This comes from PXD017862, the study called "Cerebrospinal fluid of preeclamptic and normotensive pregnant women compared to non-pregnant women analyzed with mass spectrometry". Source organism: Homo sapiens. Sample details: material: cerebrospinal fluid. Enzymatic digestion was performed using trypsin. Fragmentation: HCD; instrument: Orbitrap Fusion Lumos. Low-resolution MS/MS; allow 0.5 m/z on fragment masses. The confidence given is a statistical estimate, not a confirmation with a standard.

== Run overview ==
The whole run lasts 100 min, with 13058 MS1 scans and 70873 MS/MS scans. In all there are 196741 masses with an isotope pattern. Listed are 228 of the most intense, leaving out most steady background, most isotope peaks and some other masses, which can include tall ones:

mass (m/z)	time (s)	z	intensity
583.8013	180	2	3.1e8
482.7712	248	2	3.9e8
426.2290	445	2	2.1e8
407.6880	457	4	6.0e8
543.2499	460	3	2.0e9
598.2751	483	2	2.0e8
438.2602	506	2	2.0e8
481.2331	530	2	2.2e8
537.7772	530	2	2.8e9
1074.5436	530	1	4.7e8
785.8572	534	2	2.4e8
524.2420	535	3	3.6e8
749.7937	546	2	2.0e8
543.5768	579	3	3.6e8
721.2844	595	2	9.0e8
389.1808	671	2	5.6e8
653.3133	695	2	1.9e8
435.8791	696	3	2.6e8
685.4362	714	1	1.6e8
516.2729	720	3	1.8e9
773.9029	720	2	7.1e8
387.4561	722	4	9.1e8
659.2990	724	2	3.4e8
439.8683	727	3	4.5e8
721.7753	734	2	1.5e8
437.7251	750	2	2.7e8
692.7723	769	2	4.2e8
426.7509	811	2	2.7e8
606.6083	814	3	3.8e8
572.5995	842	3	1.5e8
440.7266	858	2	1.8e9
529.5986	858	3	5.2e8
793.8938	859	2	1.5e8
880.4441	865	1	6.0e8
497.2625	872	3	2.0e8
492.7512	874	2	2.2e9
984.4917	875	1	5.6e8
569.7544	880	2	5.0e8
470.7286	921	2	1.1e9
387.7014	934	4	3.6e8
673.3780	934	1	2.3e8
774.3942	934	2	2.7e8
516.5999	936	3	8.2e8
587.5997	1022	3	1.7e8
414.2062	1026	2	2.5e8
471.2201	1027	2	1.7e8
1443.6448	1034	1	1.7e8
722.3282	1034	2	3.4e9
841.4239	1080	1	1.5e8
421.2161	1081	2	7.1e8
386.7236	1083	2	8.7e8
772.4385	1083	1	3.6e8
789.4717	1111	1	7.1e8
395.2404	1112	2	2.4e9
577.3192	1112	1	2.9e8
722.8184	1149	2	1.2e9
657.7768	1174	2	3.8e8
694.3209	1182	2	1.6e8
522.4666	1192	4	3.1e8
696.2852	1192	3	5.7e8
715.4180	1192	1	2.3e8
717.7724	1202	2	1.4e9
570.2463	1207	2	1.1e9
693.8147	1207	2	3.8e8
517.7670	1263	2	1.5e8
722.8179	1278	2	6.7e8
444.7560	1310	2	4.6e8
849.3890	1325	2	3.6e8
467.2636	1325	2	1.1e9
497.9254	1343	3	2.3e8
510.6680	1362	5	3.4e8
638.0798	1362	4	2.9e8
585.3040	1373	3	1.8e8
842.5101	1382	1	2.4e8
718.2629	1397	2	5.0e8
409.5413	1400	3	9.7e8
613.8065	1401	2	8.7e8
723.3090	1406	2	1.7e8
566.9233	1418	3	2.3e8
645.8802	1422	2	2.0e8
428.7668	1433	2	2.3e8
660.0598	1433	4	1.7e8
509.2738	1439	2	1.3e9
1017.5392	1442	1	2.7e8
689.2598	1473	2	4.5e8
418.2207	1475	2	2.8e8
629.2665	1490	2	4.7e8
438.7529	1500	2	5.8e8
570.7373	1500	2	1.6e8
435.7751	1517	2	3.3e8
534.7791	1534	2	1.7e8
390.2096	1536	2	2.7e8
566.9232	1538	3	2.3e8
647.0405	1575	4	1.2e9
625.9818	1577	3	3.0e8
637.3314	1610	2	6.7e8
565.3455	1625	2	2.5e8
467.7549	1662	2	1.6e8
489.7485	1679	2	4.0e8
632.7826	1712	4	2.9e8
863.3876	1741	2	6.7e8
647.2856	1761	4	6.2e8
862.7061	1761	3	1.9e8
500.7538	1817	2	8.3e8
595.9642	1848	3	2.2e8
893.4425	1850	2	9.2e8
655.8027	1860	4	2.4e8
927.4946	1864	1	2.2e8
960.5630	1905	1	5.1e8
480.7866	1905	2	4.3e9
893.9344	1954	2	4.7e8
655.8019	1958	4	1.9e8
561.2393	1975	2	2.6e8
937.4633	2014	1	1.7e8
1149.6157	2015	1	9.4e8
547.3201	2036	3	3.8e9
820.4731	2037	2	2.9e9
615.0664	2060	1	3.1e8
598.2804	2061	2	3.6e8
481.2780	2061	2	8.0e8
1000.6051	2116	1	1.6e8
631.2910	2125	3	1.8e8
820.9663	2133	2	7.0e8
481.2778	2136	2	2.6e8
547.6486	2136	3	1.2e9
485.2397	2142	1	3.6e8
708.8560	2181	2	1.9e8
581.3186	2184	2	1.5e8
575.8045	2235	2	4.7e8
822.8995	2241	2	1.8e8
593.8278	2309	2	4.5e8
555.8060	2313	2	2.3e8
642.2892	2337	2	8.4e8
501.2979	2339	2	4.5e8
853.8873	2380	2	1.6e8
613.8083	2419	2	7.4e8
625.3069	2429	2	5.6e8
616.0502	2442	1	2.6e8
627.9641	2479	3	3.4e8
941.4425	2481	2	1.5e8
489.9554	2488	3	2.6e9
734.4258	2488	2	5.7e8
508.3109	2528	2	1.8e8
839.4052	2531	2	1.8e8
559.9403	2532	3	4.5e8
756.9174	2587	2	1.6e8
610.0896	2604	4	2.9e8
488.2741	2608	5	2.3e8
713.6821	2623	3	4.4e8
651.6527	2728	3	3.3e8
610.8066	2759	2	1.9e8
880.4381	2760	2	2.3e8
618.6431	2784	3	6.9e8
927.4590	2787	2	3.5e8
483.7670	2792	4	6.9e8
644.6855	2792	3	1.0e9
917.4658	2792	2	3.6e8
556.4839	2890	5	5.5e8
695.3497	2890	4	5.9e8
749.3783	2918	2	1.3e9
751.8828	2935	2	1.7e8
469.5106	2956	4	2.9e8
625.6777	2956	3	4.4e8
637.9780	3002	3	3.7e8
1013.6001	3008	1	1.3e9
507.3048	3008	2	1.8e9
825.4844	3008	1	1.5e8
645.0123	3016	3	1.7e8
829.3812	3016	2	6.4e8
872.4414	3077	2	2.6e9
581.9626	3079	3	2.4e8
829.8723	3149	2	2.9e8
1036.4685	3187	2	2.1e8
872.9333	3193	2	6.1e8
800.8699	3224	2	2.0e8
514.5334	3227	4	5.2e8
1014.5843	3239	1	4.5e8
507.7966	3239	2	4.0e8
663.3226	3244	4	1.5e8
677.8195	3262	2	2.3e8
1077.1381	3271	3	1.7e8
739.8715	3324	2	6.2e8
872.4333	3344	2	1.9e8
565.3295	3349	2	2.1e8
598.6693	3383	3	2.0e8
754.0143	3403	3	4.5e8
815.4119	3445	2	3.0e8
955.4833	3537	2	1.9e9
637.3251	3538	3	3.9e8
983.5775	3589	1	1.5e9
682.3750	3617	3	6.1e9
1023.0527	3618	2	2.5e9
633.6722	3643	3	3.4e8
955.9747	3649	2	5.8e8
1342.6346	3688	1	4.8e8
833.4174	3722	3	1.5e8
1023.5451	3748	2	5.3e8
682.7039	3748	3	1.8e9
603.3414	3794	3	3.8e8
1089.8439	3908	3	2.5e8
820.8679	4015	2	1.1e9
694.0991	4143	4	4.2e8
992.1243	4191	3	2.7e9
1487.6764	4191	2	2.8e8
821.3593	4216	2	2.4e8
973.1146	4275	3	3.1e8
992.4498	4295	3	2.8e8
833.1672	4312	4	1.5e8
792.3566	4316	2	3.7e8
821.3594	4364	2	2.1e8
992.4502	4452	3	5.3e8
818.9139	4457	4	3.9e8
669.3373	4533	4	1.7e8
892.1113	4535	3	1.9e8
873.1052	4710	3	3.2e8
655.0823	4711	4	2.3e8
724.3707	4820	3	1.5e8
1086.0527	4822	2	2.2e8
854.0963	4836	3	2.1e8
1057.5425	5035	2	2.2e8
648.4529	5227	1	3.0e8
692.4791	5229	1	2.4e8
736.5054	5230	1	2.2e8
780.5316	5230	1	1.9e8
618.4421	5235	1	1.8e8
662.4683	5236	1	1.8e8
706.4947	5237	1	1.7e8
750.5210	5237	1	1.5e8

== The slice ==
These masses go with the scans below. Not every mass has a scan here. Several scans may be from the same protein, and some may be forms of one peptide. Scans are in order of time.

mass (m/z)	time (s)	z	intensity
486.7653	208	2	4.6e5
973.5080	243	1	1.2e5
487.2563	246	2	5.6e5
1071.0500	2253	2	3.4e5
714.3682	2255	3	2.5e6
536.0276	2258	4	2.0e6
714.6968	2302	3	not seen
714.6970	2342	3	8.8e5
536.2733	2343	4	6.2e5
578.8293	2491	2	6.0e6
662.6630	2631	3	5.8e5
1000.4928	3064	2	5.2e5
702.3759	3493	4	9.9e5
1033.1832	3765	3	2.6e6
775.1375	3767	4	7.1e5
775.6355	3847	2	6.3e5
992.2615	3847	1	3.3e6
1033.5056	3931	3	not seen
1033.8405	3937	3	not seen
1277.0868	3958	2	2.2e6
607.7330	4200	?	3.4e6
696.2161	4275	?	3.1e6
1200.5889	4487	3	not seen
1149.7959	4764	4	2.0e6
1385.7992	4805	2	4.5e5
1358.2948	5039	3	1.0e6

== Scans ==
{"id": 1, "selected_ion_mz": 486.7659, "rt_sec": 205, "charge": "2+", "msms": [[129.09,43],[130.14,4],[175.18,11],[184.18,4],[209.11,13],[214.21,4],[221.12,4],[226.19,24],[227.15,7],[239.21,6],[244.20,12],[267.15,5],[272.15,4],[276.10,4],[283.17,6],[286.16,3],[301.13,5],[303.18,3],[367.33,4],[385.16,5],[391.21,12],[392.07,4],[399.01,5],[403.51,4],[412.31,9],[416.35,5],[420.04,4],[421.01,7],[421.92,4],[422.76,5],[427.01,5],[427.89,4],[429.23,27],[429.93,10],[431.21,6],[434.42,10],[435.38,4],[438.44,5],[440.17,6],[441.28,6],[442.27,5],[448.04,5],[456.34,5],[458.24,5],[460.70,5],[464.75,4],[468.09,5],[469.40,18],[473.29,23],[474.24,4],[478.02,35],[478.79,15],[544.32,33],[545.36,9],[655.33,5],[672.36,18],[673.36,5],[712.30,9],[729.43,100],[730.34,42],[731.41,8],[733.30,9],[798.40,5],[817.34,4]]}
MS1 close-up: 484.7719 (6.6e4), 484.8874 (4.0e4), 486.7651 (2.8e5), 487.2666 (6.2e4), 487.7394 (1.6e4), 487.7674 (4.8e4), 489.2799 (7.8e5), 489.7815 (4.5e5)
Peptide call: DKGQAGLQR 99%
From: Complement C4-B (C4B, P0C0L5) (or a close relative)
Ion assignments: y1 (175.18), b2-H2O (226.19), b2 (244.20), b3-H2O (283.17), y2-NH3 (286.16), b3 (301.13), y2 (303.18), y3 (416.35), b4 (429.23), y4-NH3 (456.34), y4 (473.29), y4 iso1 (474.24), parent-H2O++ (478.02), y5 (544.32), y5 iso1 (545.36), y6-NH3 (655.33), y6 (672.36), y6 iso1 (673.36), y7-NH3 (712.30), y7 (729.43), y7 iso1 (730.34), b8 (798.40)

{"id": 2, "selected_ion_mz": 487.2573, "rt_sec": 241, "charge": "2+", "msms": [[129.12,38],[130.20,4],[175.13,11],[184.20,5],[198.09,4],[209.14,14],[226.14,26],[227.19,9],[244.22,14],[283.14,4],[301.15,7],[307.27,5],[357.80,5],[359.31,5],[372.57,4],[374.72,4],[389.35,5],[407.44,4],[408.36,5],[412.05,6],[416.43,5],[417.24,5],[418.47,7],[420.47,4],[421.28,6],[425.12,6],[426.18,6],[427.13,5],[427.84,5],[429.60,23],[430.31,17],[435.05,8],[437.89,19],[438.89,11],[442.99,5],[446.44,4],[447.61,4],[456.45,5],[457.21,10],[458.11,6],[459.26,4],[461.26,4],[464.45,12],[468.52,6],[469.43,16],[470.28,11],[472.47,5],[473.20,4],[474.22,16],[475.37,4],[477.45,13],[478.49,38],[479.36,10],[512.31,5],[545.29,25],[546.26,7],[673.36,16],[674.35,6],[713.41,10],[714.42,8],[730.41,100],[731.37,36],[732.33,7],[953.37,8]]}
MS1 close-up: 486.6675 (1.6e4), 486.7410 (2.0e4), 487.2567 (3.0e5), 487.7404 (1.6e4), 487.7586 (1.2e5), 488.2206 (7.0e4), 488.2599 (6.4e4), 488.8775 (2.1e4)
Compared with scan 1, this peptide measures about 0.98 Da heavier. Shared peaks include scan 1's b2, b3 and y1.
Peptide call: DKGQAGLQ[Deamidated]R 95%
From: Complement C4-B (C4B, P0C0L5) (or a close relative)
Ion assignments: y1 (175.13), b2-H2O (226.14), b2 (244.22), b3-H2O (283.14), b3 (301.15), y3 (417.24), y4-NH3 (457.21), y4 (474.22), y4 iso1 (475.37), parent-H2O++ (478.49), y5 (545.29), y5 iso1 (546.26), y6 (673.36), y6 iso1 (674.35), y7-NH3 (713.41), y7 (730.41), y7 iso1 (731.37)

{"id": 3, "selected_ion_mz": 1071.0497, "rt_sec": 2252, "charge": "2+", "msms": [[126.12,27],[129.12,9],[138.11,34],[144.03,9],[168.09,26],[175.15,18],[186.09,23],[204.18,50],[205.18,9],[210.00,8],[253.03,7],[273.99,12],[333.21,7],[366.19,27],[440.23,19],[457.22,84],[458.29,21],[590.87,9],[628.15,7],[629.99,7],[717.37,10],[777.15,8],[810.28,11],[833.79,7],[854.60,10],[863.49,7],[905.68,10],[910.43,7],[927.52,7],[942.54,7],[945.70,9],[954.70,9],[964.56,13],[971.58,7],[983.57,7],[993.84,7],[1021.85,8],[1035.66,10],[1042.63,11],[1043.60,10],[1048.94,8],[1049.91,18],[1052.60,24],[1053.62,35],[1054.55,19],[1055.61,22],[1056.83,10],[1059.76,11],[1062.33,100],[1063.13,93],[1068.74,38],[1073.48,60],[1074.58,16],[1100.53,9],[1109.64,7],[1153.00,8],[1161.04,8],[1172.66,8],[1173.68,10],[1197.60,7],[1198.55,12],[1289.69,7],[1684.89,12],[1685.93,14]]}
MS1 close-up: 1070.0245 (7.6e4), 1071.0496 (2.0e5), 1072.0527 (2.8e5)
Peptide call: RGHLFLQTDQ[Deamidated]PIYNPGQR 65% / RGHLFLQTDQPIYN[Deamidated]PGQR 5%
Localization is not certain.
From: Complement C4-B (C4B, P0C0L5) (or a close relative), if the peptide is right
Ion assignments for the first candidate: a1 (129.12), y1 (175.15), a2 (186.09), b3-H2O (333.21), y4-NH3 (440.23), y4 (457.22), y4 iso1 (458.29), y6-NH3 (717.37), y8-NH3 (927.52), y16++ (964.56), parent-H2O++ (1062.33), b9 (1068.74), y9 (1073.48), y9 iso1 (1074.58), b10 (1197.60), y11 (1289.69), b14 (1684.89), b14 iso1 (1685.93)

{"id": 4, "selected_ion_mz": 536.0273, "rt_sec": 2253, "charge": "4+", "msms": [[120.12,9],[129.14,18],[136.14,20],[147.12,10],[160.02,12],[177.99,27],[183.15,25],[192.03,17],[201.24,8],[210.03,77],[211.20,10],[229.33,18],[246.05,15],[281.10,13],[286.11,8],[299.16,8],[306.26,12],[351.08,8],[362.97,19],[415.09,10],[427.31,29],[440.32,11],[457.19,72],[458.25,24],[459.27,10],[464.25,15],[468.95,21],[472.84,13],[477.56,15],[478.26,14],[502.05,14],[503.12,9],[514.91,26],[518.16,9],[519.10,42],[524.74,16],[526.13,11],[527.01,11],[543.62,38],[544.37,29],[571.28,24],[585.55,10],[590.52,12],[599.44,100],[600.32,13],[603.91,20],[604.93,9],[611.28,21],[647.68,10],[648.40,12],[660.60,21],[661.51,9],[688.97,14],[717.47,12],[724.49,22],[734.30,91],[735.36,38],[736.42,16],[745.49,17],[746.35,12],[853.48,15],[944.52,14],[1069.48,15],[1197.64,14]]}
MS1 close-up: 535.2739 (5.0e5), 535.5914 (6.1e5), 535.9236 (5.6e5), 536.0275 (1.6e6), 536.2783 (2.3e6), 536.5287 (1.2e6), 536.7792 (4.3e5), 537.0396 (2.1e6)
Peptide call: RGHLFLQ[Deamidated]TDQPIYNPGQR 95%
From: Complement C4-B (C4B, P0C0L5) (or a close relative)
Ion assignments: imm. F (120.12), a1 (129.14), imm. Y (136.14), y4++ (229.33), y2-NH3 or y5++ (286.11), b5++ (306.26), b3 (351.08), b7++ (427.31), y4 (457.19), y4 iso1 (458.25), b4 (464.25), y8++ (472.84), y5 (571.28), b10++ (599.44), b5 (611.28), b6 (724.49), y6 (734.30), y6 iso1 (735.36), b7 (853.48), y8 (944.52), b9 (1069.48), b10 (1197.64)

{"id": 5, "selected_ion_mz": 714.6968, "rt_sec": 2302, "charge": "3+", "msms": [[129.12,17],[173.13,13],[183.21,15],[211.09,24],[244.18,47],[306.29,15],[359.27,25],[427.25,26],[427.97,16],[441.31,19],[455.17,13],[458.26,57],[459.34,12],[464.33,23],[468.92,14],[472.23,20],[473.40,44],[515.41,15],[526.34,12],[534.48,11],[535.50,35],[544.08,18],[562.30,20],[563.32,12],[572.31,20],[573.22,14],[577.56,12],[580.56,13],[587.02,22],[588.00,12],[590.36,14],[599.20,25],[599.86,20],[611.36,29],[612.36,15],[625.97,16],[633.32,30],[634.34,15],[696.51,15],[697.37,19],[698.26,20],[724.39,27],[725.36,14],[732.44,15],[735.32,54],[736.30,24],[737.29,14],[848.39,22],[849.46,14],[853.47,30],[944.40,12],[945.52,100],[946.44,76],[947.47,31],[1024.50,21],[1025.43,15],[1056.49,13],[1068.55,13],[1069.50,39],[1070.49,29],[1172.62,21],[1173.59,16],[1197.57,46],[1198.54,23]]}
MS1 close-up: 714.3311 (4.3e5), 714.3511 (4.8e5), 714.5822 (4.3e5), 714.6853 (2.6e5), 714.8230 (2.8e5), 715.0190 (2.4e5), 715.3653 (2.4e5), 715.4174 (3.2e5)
Against scan 4, the neutral mass is about 0.99 Da heavier. The peaks in common include that scan's b5, b5++, b6, b7, b7++, b9, b10 and b10++.
Peptide call: RGHLFLQ[Deamidated]TDQPIYNPGQ[Deamidated]R 95%
From: Complement C4-B (C4B, P0C0L5) (or a close relative)
Ion assignments: a1 (129.12), b5++ (306.29), b7++ (427.25), y4 (458.26), y4 iso1 (459.34), b4 (464.33), y8++ (473.40), b9-H2O++ (526.34), b9++ (535.50), y5 (572.31), b10-H2O++ (590.36), b10++ (599.20), b5 (611.36), b5 iso1 (612.36), b6 (724.39), b6 iso1 (725.36), y6 (735.32), y6 iso1 (736.30), y7 (848.39), y7 iso1 (849.46), b7 (853.47), y8 (945.52), y8 iso1 (946.44), y9-NH3 (1056.49), b9 (1069.50), b9 iso1 (1070.49), b10 (1197.57), b10 iso1 (1198.54)

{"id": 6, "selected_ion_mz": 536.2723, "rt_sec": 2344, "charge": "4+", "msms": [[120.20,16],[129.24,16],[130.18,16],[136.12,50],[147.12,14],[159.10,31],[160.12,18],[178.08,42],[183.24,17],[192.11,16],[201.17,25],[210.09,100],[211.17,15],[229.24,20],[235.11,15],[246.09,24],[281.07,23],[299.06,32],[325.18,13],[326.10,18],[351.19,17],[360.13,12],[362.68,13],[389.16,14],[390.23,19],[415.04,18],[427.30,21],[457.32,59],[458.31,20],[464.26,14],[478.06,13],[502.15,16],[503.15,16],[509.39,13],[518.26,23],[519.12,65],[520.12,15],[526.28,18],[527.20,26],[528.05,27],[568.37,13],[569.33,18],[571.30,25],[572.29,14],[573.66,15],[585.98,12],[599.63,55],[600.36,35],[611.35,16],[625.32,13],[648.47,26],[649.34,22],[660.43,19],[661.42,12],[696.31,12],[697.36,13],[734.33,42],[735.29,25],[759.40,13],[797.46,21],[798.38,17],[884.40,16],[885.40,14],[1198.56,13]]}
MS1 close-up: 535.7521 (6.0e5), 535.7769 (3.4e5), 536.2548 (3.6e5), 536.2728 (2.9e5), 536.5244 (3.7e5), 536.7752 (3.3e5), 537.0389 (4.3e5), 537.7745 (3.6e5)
Same neutral mass as scan 5, at another charge. A modification may sit on another residue here, which would move the fragments between the two sites. Shared peaks include scan 5's b4, b5, b7++ and b10++.
Peptide call: RGHLFLQ[Deamidated]TDQ[Deamidated]PIYNPGQR 95%
From: Complement C4-B (C4B, P0C0L5) (or a close relative)
Ion assignments: imm. F (120.20), a1 (129.24), imm. Y (136.12), y4++ (229.24), b3 (351.19), y3 (360.13), b6++ (362.68), b7++ (427.30), y4 (457.32), y4 iso1 (458.31), b4 (464.26), b8++ (478.06), b9-H2O++ (526.28), y5 (571.30), b10++ (599.63), b5 (611.35), b11++ (648.47), y6 (734.33), y6 iso1 (735.29), b10 (1198.56)

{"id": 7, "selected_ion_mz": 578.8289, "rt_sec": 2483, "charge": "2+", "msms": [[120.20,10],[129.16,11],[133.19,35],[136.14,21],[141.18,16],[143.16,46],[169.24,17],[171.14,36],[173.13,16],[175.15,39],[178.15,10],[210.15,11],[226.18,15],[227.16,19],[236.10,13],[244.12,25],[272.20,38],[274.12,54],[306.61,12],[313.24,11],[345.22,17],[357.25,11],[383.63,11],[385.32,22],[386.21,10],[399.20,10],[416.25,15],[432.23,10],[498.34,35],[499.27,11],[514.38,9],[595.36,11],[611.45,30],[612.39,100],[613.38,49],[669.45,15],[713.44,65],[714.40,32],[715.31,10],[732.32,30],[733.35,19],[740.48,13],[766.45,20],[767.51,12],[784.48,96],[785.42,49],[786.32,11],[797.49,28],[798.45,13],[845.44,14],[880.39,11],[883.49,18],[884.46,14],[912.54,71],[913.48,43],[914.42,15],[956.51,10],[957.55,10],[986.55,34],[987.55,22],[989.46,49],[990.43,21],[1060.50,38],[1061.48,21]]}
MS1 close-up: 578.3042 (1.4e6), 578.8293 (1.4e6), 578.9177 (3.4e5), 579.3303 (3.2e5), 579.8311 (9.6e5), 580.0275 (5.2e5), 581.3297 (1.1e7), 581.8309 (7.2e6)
Peptide call: LC[Carbamidomethyl]VATPVQLR 99%
From: Complement C4-B (C4B, P0C0L5) (or a close relative)
Ion assignments: y1 (175.15), b2 (274.12), a3 (345.22), y6++ (357.25), y3-NH3 (399.20), y3 (416.25), y4-NH3 (498.34), y4-NH3 iso1 (499.27), y5-NH3 (595.36), y5 (612.39), y5 iso1 (613.38), y6 (713.44), y6 iso1 (714.40), y7-H2O (766.45), y7-H2O iso1 (767.51), y7 (784.48), y7 iso1 (785.42), y8 (883.49)

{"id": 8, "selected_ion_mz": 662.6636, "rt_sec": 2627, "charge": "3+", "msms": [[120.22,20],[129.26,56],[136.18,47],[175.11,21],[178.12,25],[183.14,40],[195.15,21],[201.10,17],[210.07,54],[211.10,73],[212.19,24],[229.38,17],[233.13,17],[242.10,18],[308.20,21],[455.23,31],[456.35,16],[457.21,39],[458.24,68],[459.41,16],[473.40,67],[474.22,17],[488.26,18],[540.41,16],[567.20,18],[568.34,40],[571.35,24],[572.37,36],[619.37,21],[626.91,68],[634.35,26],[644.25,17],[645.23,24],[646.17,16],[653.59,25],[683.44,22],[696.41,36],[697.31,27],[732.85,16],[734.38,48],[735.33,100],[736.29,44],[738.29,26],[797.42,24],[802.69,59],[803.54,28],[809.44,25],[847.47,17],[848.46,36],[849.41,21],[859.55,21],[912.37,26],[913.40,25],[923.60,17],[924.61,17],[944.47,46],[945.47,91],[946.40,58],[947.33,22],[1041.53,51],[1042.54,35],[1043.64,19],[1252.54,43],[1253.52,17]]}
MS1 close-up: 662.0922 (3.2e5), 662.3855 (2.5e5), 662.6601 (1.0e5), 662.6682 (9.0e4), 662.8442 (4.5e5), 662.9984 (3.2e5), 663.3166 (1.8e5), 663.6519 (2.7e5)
Peptide call: GHLFLQ[Deamidated]TDQPIYNPGQ[Deamidated]R 40% / GHLFLQTDQ[Deamidated]PIYNPGQ[Deamidated]R 25% / GHLFLQTDQ[Deamidated]PIYN[Deamidated]PGQR 20% / GHLFLQ[Deamidated]TDQPIYN[Deamidated]PGQR 10%
Localization is not certain.
From: Complement C4-B (C4B, P0C0L5) (or a close relative)
Ion assignments for the first candidate: imm. F (120.22), imm. Y (136.18), y1 (175.11), b2 (195.15), b3 (308.20), b4 (455.23), b8++ (457.21), y4 (458.24), y4 iso1 (459.41), y8++ (473.40), b5 (568.34), y5 (572.37), y11++ (645.23), y6 (735.33), y6 iso1 (736.29), y7 (848.46), y7 iso1 (849.41), y8 (945.47), y8 iso1 (946.40), b9 (1041.53), b9 iso1 (1042.54)

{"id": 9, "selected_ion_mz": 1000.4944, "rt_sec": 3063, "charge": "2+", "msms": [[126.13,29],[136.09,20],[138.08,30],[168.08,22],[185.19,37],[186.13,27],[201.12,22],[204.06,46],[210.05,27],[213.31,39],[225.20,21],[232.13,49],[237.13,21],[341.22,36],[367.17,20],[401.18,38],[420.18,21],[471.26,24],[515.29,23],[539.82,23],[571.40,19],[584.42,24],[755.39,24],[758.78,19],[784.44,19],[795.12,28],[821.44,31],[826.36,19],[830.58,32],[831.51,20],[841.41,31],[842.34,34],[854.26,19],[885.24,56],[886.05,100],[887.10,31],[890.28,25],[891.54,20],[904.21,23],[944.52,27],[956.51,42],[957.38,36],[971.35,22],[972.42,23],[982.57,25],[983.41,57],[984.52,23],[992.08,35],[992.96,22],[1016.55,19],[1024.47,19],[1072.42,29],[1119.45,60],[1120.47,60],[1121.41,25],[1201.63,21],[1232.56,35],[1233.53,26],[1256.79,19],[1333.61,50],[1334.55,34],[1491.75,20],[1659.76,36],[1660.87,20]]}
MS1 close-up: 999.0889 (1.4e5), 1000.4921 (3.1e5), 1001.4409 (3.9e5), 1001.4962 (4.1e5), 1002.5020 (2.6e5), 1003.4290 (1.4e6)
Peptide call: LVQPASATLYDYYNPER 99%
From: Complement C4-B (C4B, P0C0L5) (or a close relative)
Ion assignments: imm. Y (136.09), a2 (185.19), b2 (213.31), b3 (341.22), y3 (401.18), b4-H2O (420.18), y4 (515.29), y14++ (830.58), y6 (841.41), y7 (956.51), a10 (1016.55), y8 (1119.45), y9 (1232.56), y9 iso1 (1233.53), y10 (1333.61), y10 iso1 (1334.55), y12 (1491.75), y14 (1659.76), y14 iso1 (1660.87)

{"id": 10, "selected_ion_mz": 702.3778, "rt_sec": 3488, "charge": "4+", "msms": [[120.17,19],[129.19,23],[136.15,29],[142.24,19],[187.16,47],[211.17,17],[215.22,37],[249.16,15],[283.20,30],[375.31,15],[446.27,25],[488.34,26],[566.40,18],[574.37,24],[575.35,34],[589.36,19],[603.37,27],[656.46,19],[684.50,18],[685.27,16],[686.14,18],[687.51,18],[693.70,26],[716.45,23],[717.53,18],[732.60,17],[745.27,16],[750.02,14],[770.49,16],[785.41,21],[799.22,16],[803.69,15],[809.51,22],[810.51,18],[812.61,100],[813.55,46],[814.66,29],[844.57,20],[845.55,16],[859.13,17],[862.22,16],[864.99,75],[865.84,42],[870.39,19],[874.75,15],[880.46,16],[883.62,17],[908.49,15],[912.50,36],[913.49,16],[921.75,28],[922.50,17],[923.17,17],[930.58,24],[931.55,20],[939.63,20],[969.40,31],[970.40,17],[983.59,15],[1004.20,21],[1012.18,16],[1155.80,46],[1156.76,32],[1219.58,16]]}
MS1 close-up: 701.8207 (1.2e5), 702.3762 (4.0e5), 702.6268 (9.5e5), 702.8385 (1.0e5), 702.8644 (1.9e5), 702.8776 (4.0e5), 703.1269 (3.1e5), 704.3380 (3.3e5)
Peptide call: ITPGKPYILTVPGHLDEMQLDIQ[Deamidated]AR 95%
From: Complement C4-B (C4B, P0C0L5) (or a close relative)
Ion assignments: imm. Y (136.15), a2 (187.16), b2 (215.22), b5++ (249.16), y3 (375.31), y4 (488.34), a6 (566.40), y15+++ (575.35), y5 (603.37), y6 (716.45), y14++ (812.61), y7 (844.57), y15++ (862.22), y23+++ (864.99), b8 (870.39), y16++ (912.50), y17++ (969.40), b9 (983.59), y20++ (1155.80), y10 (1219.58)

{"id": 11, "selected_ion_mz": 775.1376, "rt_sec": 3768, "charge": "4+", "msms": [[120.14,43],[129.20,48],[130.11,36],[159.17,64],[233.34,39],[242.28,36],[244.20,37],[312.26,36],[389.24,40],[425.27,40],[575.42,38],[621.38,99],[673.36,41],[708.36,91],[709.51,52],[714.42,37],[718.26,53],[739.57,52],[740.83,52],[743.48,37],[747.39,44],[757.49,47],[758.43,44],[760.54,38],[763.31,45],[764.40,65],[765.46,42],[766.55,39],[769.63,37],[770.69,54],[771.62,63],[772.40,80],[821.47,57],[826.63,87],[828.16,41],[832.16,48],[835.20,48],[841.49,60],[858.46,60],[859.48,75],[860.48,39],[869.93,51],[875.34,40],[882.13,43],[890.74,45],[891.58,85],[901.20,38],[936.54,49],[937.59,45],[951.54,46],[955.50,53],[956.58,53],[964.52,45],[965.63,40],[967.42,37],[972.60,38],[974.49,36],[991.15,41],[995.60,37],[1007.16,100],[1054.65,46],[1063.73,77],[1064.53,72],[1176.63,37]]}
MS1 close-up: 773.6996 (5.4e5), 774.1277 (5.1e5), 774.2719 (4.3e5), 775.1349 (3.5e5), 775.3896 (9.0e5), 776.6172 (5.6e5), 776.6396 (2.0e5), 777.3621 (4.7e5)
Peptide call: LQETSNWLLSQQQADGSFQDLSPVIHR 99%
From: Complement C4-B (C4B, P0C0L5)
Ion assignments: imm. F (120.14), imm. W (159.17), y2 (312.26), y3 (425.27), y5 (621.38), b6 (673.36), y6 (708.36), y6 iso1 (709.51), parent-H2O++++ (770.69), y14++ (771.62), y7 (821.47), b7 (859.48), b7 iso1 (860.48), y8 (936.54), y18++ (1007.16), y19++ (1063.73), y9 (1064.53)

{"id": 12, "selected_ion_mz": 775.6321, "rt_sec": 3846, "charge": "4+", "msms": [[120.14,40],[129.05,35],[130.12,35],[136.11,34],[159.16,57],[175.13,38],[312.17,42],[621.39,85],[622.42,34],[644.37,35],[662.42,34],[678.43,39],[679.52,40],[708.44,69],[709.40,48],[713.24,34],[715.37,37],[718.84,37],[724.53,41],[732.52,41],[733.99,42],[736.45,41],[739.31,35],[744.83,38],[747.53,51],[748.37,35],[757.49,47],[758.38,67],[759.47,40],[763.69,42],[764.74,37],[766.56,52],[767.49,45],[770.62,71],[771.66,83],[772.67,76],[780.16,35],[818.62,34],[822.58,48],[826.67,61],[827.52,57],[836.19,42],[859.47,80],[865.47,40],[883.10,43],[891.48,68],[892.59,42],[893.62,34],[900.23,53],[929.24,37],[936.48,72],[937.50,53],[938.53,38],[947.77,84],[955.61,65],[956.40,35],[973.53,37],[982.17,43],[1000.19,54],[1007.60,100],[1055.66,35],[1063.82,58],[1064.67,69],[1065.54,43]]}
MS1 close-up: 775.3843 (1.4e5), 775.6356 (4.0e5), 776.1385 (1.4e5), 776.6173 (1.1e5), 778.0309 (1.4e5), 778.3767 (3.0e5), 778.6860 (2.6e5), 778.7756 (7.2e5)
Peptide call: LQ[Deamidated]ETSNWLLSQQQADGSFQ[Deamidated]DLSPVIHR 20% / LQETSNWLLSQQQ[Deamidated]ADGSFQ[Deamidated]DLSPVIHR 15% / LQETSNWLLSQQ[Deamidated]QADGSFQ[Deamidated]DLSPVIHR 15% / LQETSNWLLSQ[Deamidated]QQADGSFQ[Deamidated]DLSPVIHR 10%
Localization is not certain.
From: Complement C4-B (C4B, P0C0L5), if the peptide is right
Ion assignments for the first candidate: imm. F (120.14), imm. W (159.16), y1 (175.13), y2 (312.17), y5 (621.39), y5 iso1 (622.42), y6 (708.44), y13++ (736.45), y15++ (836.19), y16++ (900.23), y8 (936.48), y8 iso1 (937.50), b8 (973.53), y18++ (1007.60)

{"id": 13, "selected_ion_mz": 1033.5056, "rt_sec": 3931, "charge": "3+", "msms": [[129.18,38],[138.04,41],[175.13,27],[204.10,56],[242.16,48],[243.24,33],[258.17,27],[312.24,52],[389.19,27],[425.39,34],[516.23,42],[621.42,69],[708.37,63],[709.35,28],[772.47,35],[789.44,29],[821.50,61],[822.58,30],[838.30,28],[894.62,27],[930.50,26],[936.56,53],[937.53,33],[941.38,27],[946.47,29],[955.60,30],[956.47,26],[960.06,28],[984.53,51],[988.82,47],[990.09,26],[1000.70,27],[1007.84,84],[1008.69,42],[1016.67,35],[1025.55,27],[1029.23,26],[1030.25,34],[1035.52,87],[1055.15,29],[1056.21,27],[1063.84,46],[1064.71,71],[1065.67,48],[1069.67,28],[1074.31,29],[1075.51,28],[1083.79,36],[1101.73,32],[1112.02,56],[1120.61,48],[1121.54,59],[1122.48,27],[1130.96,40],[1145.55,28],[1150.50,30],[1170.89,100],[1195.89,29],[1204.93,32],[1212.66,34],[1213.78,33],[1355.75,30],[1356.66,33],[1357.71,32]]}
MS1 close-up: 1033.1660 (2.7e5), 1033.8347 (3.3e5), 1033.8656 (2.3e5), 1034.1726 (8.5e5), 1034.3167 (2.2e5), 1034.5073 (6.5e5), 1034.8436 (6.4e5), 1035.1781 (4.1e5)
Against scan 11, the neutral mass is about 0.97 Da heavier. The peaks in common include scan 11's y2, y3, y5, y6, y7 and y8.
Peptide call: LQETSNWLLSQQQADGSFQ[Deamidated]DLSPVIHR 55% / LQETSNWLLSQQQ[Deamidated]ADGSFQDLSPVIHR 10% / LQETSNWLLSQQ[Deamidated]QADGSFQDLSPVIHR 10% / LQETSNWLLSQ[Deamidated]QQADGSFQDLSPVIHR 10%
Localization is not certain.
From: Complement C4-B (C4B, P0C0L5)
Ion assignments for the first candidate: y1 (175.13), b2 (242.16), y2 (312.24), y3 (425.39), y5 (621.42), y6 (708.37), y6 iso1 (709.35), y7 (821.50), y7 iso1 (822.58), y8 (936.56), y8 iso1 (937.53), y18++ (1007.84), y19-H2O++ (1055.15), y20++ (1120.61), b21++ (1195.89), y10 (1212.66), y24-H2O++ (1355.75), y12 (1356.66), y12 iso1 (1357.71)

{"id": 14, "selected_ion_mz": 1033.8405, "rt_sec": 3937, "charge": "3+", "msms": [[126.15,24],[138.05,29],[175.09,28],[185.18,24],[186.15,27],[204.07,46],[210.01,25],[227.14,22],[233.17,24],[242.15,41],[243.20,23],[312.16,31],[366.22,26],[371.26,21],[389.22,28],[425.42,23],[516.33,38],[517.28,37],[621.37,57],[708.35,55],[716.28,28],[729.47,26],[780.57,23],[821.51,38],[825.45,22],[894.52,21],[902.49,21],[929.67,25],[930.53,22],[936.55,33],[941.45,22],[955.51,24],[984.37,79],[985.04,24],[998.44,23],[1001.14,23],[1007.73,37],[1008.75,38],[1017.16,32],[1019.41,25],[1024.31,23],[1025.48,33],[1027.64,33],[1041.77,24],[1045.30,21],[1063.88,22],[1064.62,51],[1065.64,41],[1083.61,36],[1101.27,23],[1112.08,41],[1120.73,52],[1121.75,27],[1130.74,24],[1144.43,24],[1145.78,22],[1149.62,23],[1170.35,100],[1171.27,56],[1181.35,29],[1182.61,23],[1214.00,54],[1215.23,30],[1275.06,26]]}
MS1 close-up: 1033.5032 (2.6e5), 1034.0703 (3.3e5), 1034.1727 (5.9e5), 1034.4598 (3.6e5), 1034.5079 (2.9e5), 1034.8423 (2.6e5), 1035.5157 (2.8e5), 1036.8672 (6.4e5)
Peptide call: LQETSNWLLSQQQ[Deamidated]ADGSFQ[Deamidated]DLSPVIHR 20% / LQETSNWLLSQQ[Deamidated]QADGSFQ[Deamidated]DLSPVIHR 20% / LQETSNWLLSQ[Deamidated]QQADGSFQ[Deamidated]DLSPVIHR 15% / LQETSN[Deamidated]WLLSQQ[Deamidated]QADGSFQDLSPVIHR 5%
Localization is not certain.
From: Complement C4-B (C4B, P0C0L5), if the peptide is right
Ion assignments for the first candidate: y1 (175.09), b3++ (186.15), b2 (242.15), y2 (312.16), b3 (371.26), y5 (621.37), y6 (708.35), y7 (821.51), y8 (936.55), y17-H2O++ or b8-NH3 (955.51), y18++ (1007.73), y19++ (1064.62), y21++ (1214.00)

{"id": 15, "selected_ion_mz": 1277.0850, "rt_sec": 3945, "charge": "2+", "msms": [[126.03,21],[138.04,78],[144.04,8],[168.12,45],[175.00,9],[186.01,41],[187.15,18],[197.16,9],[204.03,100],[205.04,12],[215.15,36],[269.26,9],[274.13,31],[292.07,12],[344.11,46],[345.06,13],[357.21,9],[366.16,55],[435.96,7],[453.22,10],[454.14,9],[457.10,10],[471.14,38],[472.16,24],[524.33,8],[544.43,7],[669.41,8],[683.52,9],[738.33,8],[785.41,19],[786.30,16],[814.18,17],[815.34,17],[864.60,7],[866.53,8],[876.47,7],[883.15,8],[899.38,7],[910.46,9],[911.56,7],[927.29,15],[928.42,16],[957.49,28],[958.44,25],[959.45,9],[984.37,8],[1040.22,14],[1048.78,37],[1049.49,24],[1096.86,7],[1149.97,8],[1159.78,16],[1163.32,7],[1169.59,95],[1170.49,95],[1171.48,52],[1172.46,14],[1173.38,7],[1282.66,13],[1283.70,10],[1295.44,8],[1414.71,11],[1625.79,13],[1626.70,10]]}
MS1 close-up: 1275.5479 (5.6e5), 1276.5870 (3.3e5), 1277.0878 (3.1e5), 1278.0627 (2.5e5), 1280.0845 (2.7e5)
Peptide call: TLEIPGNSDPNMIPDGDFN[Deamidated]SYVR at M+1 70% / TLEIPGN[Deamidated]SDPNMIPDGDFNSYVR at M+1 10%
From: Complement C4-B (C4B, P0C0L5) (or a close relative), if the peptide is right
Ion assignments for the first candidate: y1 (175.00), b2-H2O (197.16), b2 (215.15), y2 (274.13), b3 (344.11), b4 (457.10), y4 (524.33), y6 (786.30), a9 (899.38), b9-NH3 (910.46), b9 (927.29), y8 (958.44), y8 iso1 (959.45), y19++ (1048.78), y21++ (1169.59), y10 (1170.49), y10 iso1 (1171.48), y12 (1414.71), y14 (1625.79), y14 iso1 (1626.70)

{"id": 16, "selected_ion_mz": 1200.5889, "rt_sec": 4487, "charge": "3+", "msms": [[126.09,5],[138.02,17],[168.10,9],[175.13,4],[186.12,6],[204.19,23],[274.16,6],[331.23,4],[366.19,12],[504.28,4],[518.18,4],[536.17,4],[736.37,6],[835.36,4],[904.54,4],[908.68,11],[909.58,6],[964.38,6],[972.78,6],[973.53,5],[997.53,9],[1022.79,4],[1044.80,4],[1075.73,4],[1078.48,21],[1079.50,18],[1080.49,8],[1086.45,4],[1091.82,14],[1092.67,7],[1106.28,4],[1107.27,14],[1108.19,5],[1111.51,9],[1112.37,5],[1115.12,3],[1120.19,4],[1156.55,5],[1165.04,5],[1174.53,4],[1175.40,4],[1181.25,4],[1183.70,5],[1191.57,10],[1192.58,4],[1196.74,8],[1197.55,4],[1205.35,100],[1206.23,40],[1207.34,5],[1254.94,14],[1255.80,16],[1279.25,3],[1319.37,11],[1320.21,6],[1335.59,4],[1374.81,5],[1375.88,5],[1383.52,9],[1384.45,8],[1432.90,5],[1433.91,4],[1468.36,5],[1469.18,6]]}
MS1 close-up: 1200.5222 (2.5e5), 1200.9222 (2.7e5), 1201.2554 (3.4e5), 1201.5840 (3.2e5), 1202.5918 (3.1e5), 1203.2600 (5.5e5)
Peptide call: ECVGFEAVQEVPVGLVQPASATLYDYYNPERR 99%
From: Complement C4-B (C4B, P0C0L5) (or a close relative)
Ion assignments: y1 (175.13), y2 (331.23), b5-H2O (518.18), b5 (536.17), b7 (736.37), b8 (835.36), y15++ (908.68), y16++ (972.78), y7 (997.53), y18++ (1078.48), y19++ (1107.27), y20++ (1156.55), b11-NH3 (1174.53), b11 (1191.57), b11 iso1 (1192.58), y21++ (1205.35), y22++ (1254.94), y23++ (1319.37), y24++ or b26++ (1383.52), y25++ (1432.90), y26++ (1468.36)

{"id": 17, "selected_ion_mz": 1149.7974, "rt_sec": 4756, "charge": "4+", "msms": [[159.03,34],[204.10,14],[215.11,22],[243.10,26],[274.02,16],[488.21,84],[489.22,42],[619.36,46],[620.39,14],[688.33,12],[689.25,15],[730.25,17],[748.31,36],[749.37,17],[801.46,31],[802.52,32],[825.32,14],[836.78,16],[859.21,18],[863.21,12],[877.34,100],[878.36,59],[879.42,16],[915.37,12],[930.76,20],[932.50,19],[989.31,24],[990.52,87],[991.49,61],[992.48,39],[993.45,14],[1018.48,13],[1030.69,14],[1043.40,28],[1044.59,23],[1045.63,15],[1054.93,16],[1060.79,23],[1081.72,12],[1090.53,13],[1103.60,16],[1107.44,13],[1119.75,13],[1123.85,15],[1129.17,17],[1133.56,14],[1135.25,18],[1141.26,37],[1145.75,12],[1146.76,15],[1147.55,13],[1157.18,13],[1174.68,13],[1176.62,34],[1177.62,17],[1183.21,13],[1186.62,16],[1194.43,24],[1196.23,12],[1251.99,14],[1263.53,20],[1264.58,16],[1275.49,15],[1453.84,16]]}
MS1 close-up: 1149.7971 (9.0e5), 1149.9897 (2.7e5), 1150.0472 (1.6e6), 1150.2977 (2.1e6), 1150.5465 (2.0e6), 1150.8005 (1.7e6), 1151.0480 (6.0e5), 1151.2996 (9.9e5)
Peptide call: LEPGKEYLIMGLDGATYDLEGHPQYLLDSNSWIEEMPSER 90%
From: Complement C4-B (C4B, P0C0L5) (or a close relative)
Ion assignments: imm. W (159.03), a2 (215.11), b2 (243.10), y4 (488.21), y5 (619.36), y5 iso1 (620.39), y11++ (689.25), y6-H2O or b13++ (730.25), y6 (748.31), y6 iso1 (749.37), y7 (877.34), y7 iso1 (878.36), y8 (990.52), y8 iso1 (991.49), b9 (1043.40), b21++ (1133.56), b31+++ (1141.26), b10 (1174.68), y9 (1176.62), y9 iso1 (1177.62), y20++ (1194.43), y10 (1263.53), y10 iso1 (1264.58)

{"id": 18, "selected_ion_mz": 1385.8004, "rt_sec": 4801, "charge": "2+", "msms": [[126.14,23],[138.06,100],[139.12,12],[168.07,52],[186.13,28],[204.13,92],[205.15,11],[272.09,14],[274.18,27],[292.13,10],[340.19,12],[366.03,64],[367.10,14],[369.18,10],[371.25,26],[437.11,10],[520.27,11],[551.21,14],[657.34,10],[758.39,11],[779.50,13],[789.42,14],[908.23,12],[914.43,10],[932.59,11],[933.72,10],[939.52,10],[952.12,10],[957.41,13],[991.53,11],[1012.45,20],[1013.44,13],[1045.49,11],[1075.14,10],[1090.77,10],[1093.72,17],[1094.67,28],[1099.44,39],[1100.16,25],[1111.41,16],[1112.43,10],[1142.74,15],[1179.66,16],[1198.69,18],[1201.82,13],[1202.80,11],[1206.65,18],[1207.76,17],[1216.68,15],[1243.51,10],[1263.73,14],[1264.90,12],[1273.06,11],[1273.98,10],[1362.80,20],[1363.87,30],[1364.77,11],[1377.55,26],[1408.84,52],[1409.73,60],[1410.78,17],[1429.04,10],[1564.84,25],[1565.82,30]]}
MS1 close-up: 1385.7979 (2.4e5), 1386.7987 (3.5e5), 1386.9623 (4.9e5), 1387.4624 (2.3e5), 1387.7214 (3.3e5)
Peptide call: LLLFSPSVVHLGVPLSVGVQLQ[Deamidated]DVPR 55% / LLLFSPSVVHLGVPLSVGVQ[Deamidated]LQDVPR 40%
Localization is not certain.
From: Complement C4-B (C4B, P0C0L5) (or a close relative)
Ion assignments for the first candidate: y2 (272.09), b3 (340.19), y3 (371.25), b7 (758.39), y17++ (908.23), y9 (1012.45), y9 iso1 (1013.44), b10 (1093.72), y10-NH3 (1094.67), y21++ (1099.44), y10 (1111.41), y10 iso1 (1112.43), y22++ (1142.74), y11 (1198.69), b11 (1206.65), b11 iso1 (1207.76), b12 (1263.73), b12 iso1 (1264.90), b13 (1362.80), y13 (1408.84), y15 (1564.84), y15 iso1 (1565.82)

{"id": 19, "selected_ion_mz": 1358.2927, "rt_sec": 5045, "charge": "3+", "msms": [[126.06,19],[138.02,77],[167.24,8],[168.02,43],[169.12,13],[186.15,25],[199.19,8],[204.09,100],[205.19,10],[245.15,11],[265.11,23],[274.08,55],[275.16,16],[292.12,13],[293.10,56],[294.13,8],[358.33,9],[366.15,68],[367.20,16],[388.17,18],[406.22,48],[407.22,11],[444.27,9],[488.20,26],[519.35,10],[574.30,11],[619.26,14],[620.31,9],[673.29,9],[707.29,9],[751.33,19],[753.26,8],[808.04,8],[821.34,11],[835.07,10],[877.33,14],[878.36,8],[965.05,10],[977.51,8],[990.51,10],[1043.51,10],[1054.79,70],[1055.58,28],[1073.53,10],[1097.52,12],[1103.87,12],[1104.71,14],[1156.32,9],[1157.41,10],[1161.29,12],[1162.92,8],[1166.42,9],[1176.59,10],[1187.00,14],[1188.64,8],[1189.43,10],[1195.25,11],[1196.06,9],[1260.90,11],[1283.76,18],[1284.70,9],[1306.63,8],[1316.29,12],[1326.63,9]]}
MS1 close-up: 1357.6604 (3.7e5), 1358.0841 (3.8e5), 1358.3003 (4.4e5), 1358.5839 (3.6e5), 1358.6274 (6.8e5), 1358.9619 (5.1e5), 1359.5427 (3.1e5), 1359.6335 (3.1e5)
Peptide call: EYLIMGLDGATYDLEGHPQYLLDSNSWIEEMPSER at M+1 45% / EYLIMGLDGATYDLEGHPQ[Deamidated]YLLDSNSWIEEMPSER 20% / EYLIMGLDGATYDLEGHPQYLLDSN[Deamidated]SWIEEMPSER 15%
From: Complement C4-B (C4B, P0C0L5) (or a close relative)
Ion assignments for the first candidate: b3++ (204.09), a2 (265.11), b2 (293.10), b3-H2O (388.17), b3 (406.22), b3 iso1 (407.22), y4 (488.20), b4 (519.35), y5 (619.26), b6 (707.29), y7 (877.33), y7 iso1 (878.36), y8 (990.51), b19-H2O++ (1043.51), y18++ (1097.52), y19++ (1166.42), y9 (1176.59), y33+++ (1260.90), y22-H2O++ (1306.63)

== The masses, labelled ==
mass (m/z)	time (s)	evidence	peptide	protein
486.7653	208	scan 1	DKGQAGLQR	C4B (or a close relative)
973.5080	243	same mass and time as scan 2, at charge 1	DKGQAGLQ[Deamidated]R	C4B (or a close relative)
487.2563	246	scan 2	DKGQAGLQ[Deamidated]R	C4B (or a close relative)
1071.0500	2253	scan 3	RGHLFLQTDQ[Deamidated]PIYNPGQR (uncertain)	C4B (or a close relative), if the peptide is right
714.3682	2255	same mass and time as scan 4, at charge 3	RGHLFLQ[Deamidated]TDQPIYNPGQR	C4B (or a close relative)
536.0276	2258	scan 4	RGHLFLQ[Deamidated]TDQPIYNPGQR	C4B (or a close relative)
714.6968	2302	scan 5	RGHLFLQ[Deamidated]TDQPIYNPGQ[Deamidated]R	C4B (or a close relative)
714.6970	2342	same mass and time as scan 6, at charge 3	RGHLFLQ[Deamidated]TDQ[Deamidated]PIYNPGQR	C4B (or a close relative)
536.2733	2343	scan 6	RGHLFLQ[Deamidated]TDQ[Deamidated]PIYNPGQR	C4B (or a close relative)
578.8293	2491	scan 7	LC[Carbamidomethyl]VATPVQLR	C4B (or a close relative)
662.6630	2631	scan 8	GHLFLQ[Deamidated]TDQPIYNPGQ[Deamidated]R (site uncertain)	C4B (or a close relative)
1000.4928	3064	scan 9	LVQPASATLYDYYNPER	C4B (or a close relative)
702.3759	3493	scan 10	ITPGKPYILTVPGHLDEMQLDIQ[Deamidated]AR	C4B (or a close relative)
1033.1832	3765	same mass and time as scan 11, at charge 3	LQETSNWLLSQQQADGSFQDLSPVIHR	C4B
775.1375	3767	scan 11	LQETSNWLLSQQQADGSFQDLSPVIHR	C4B
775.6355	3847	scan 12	LQ[Deamidated]ETSNWLLSQQQADGSFQ[Deamidated]DLSPVIHR (only a guess)	C4B, if the peptide is right
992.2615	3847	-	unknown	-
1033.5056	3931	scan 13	LQETSNWLLSQQQADGSFQ[Deamidated]DLSPVIHR (site uncertain)	C4B
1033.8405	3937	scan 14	LQETSNWLLSQQQ[Deamidated]ADGSFQ[Deamidated]DLSPVIHR (only a guess)	C4B, if the peptide is right
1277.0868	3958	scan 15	TLEIPGNSDPNMIPDGDFN[Deamidated]SYVR at M+1 (uncertain)	C4B (or a close relative), if the peptide is right
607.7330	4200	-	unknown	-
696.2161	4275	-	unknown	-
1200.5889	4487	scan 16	ECVGFEAVQEVPVGLVQPASATLYDYYNPERR	C4B (or a close relative)
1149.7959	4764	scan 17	LEPGKEYLIMGLDGATYDLEGHPQYLLDSNSWIEEMPSER	C4B (or a close relative)
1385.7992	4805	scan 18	LLLFSPSVVHLGVPLSVGVQLQ[Deamidated]DVPR (site uncertain)	C4B (or a close relative)
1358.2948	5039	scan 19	EYLIMGLDGATYDLEGHPQYLLDSNSWIEEMPSER at M+1 (modification uncertain)	C4B (or a close relative)

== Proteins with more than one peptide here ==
- Scans 1, 2, 4, 5, 6, 7, 8, 9, 10, 11, 13, 16, 17, 18 and 19: 11 peptides of Complement C4-B (C4B, P0C0L5). These scans cover residues 23-48, 138-155, 245-269, 748-756, 819-828, 1100-1126, 1534-1565 and 1677-1716 of its 1744 residues. 10 of the peptides could also come from a close relative. Scans 3, 12, 14 and 15 may belong here too.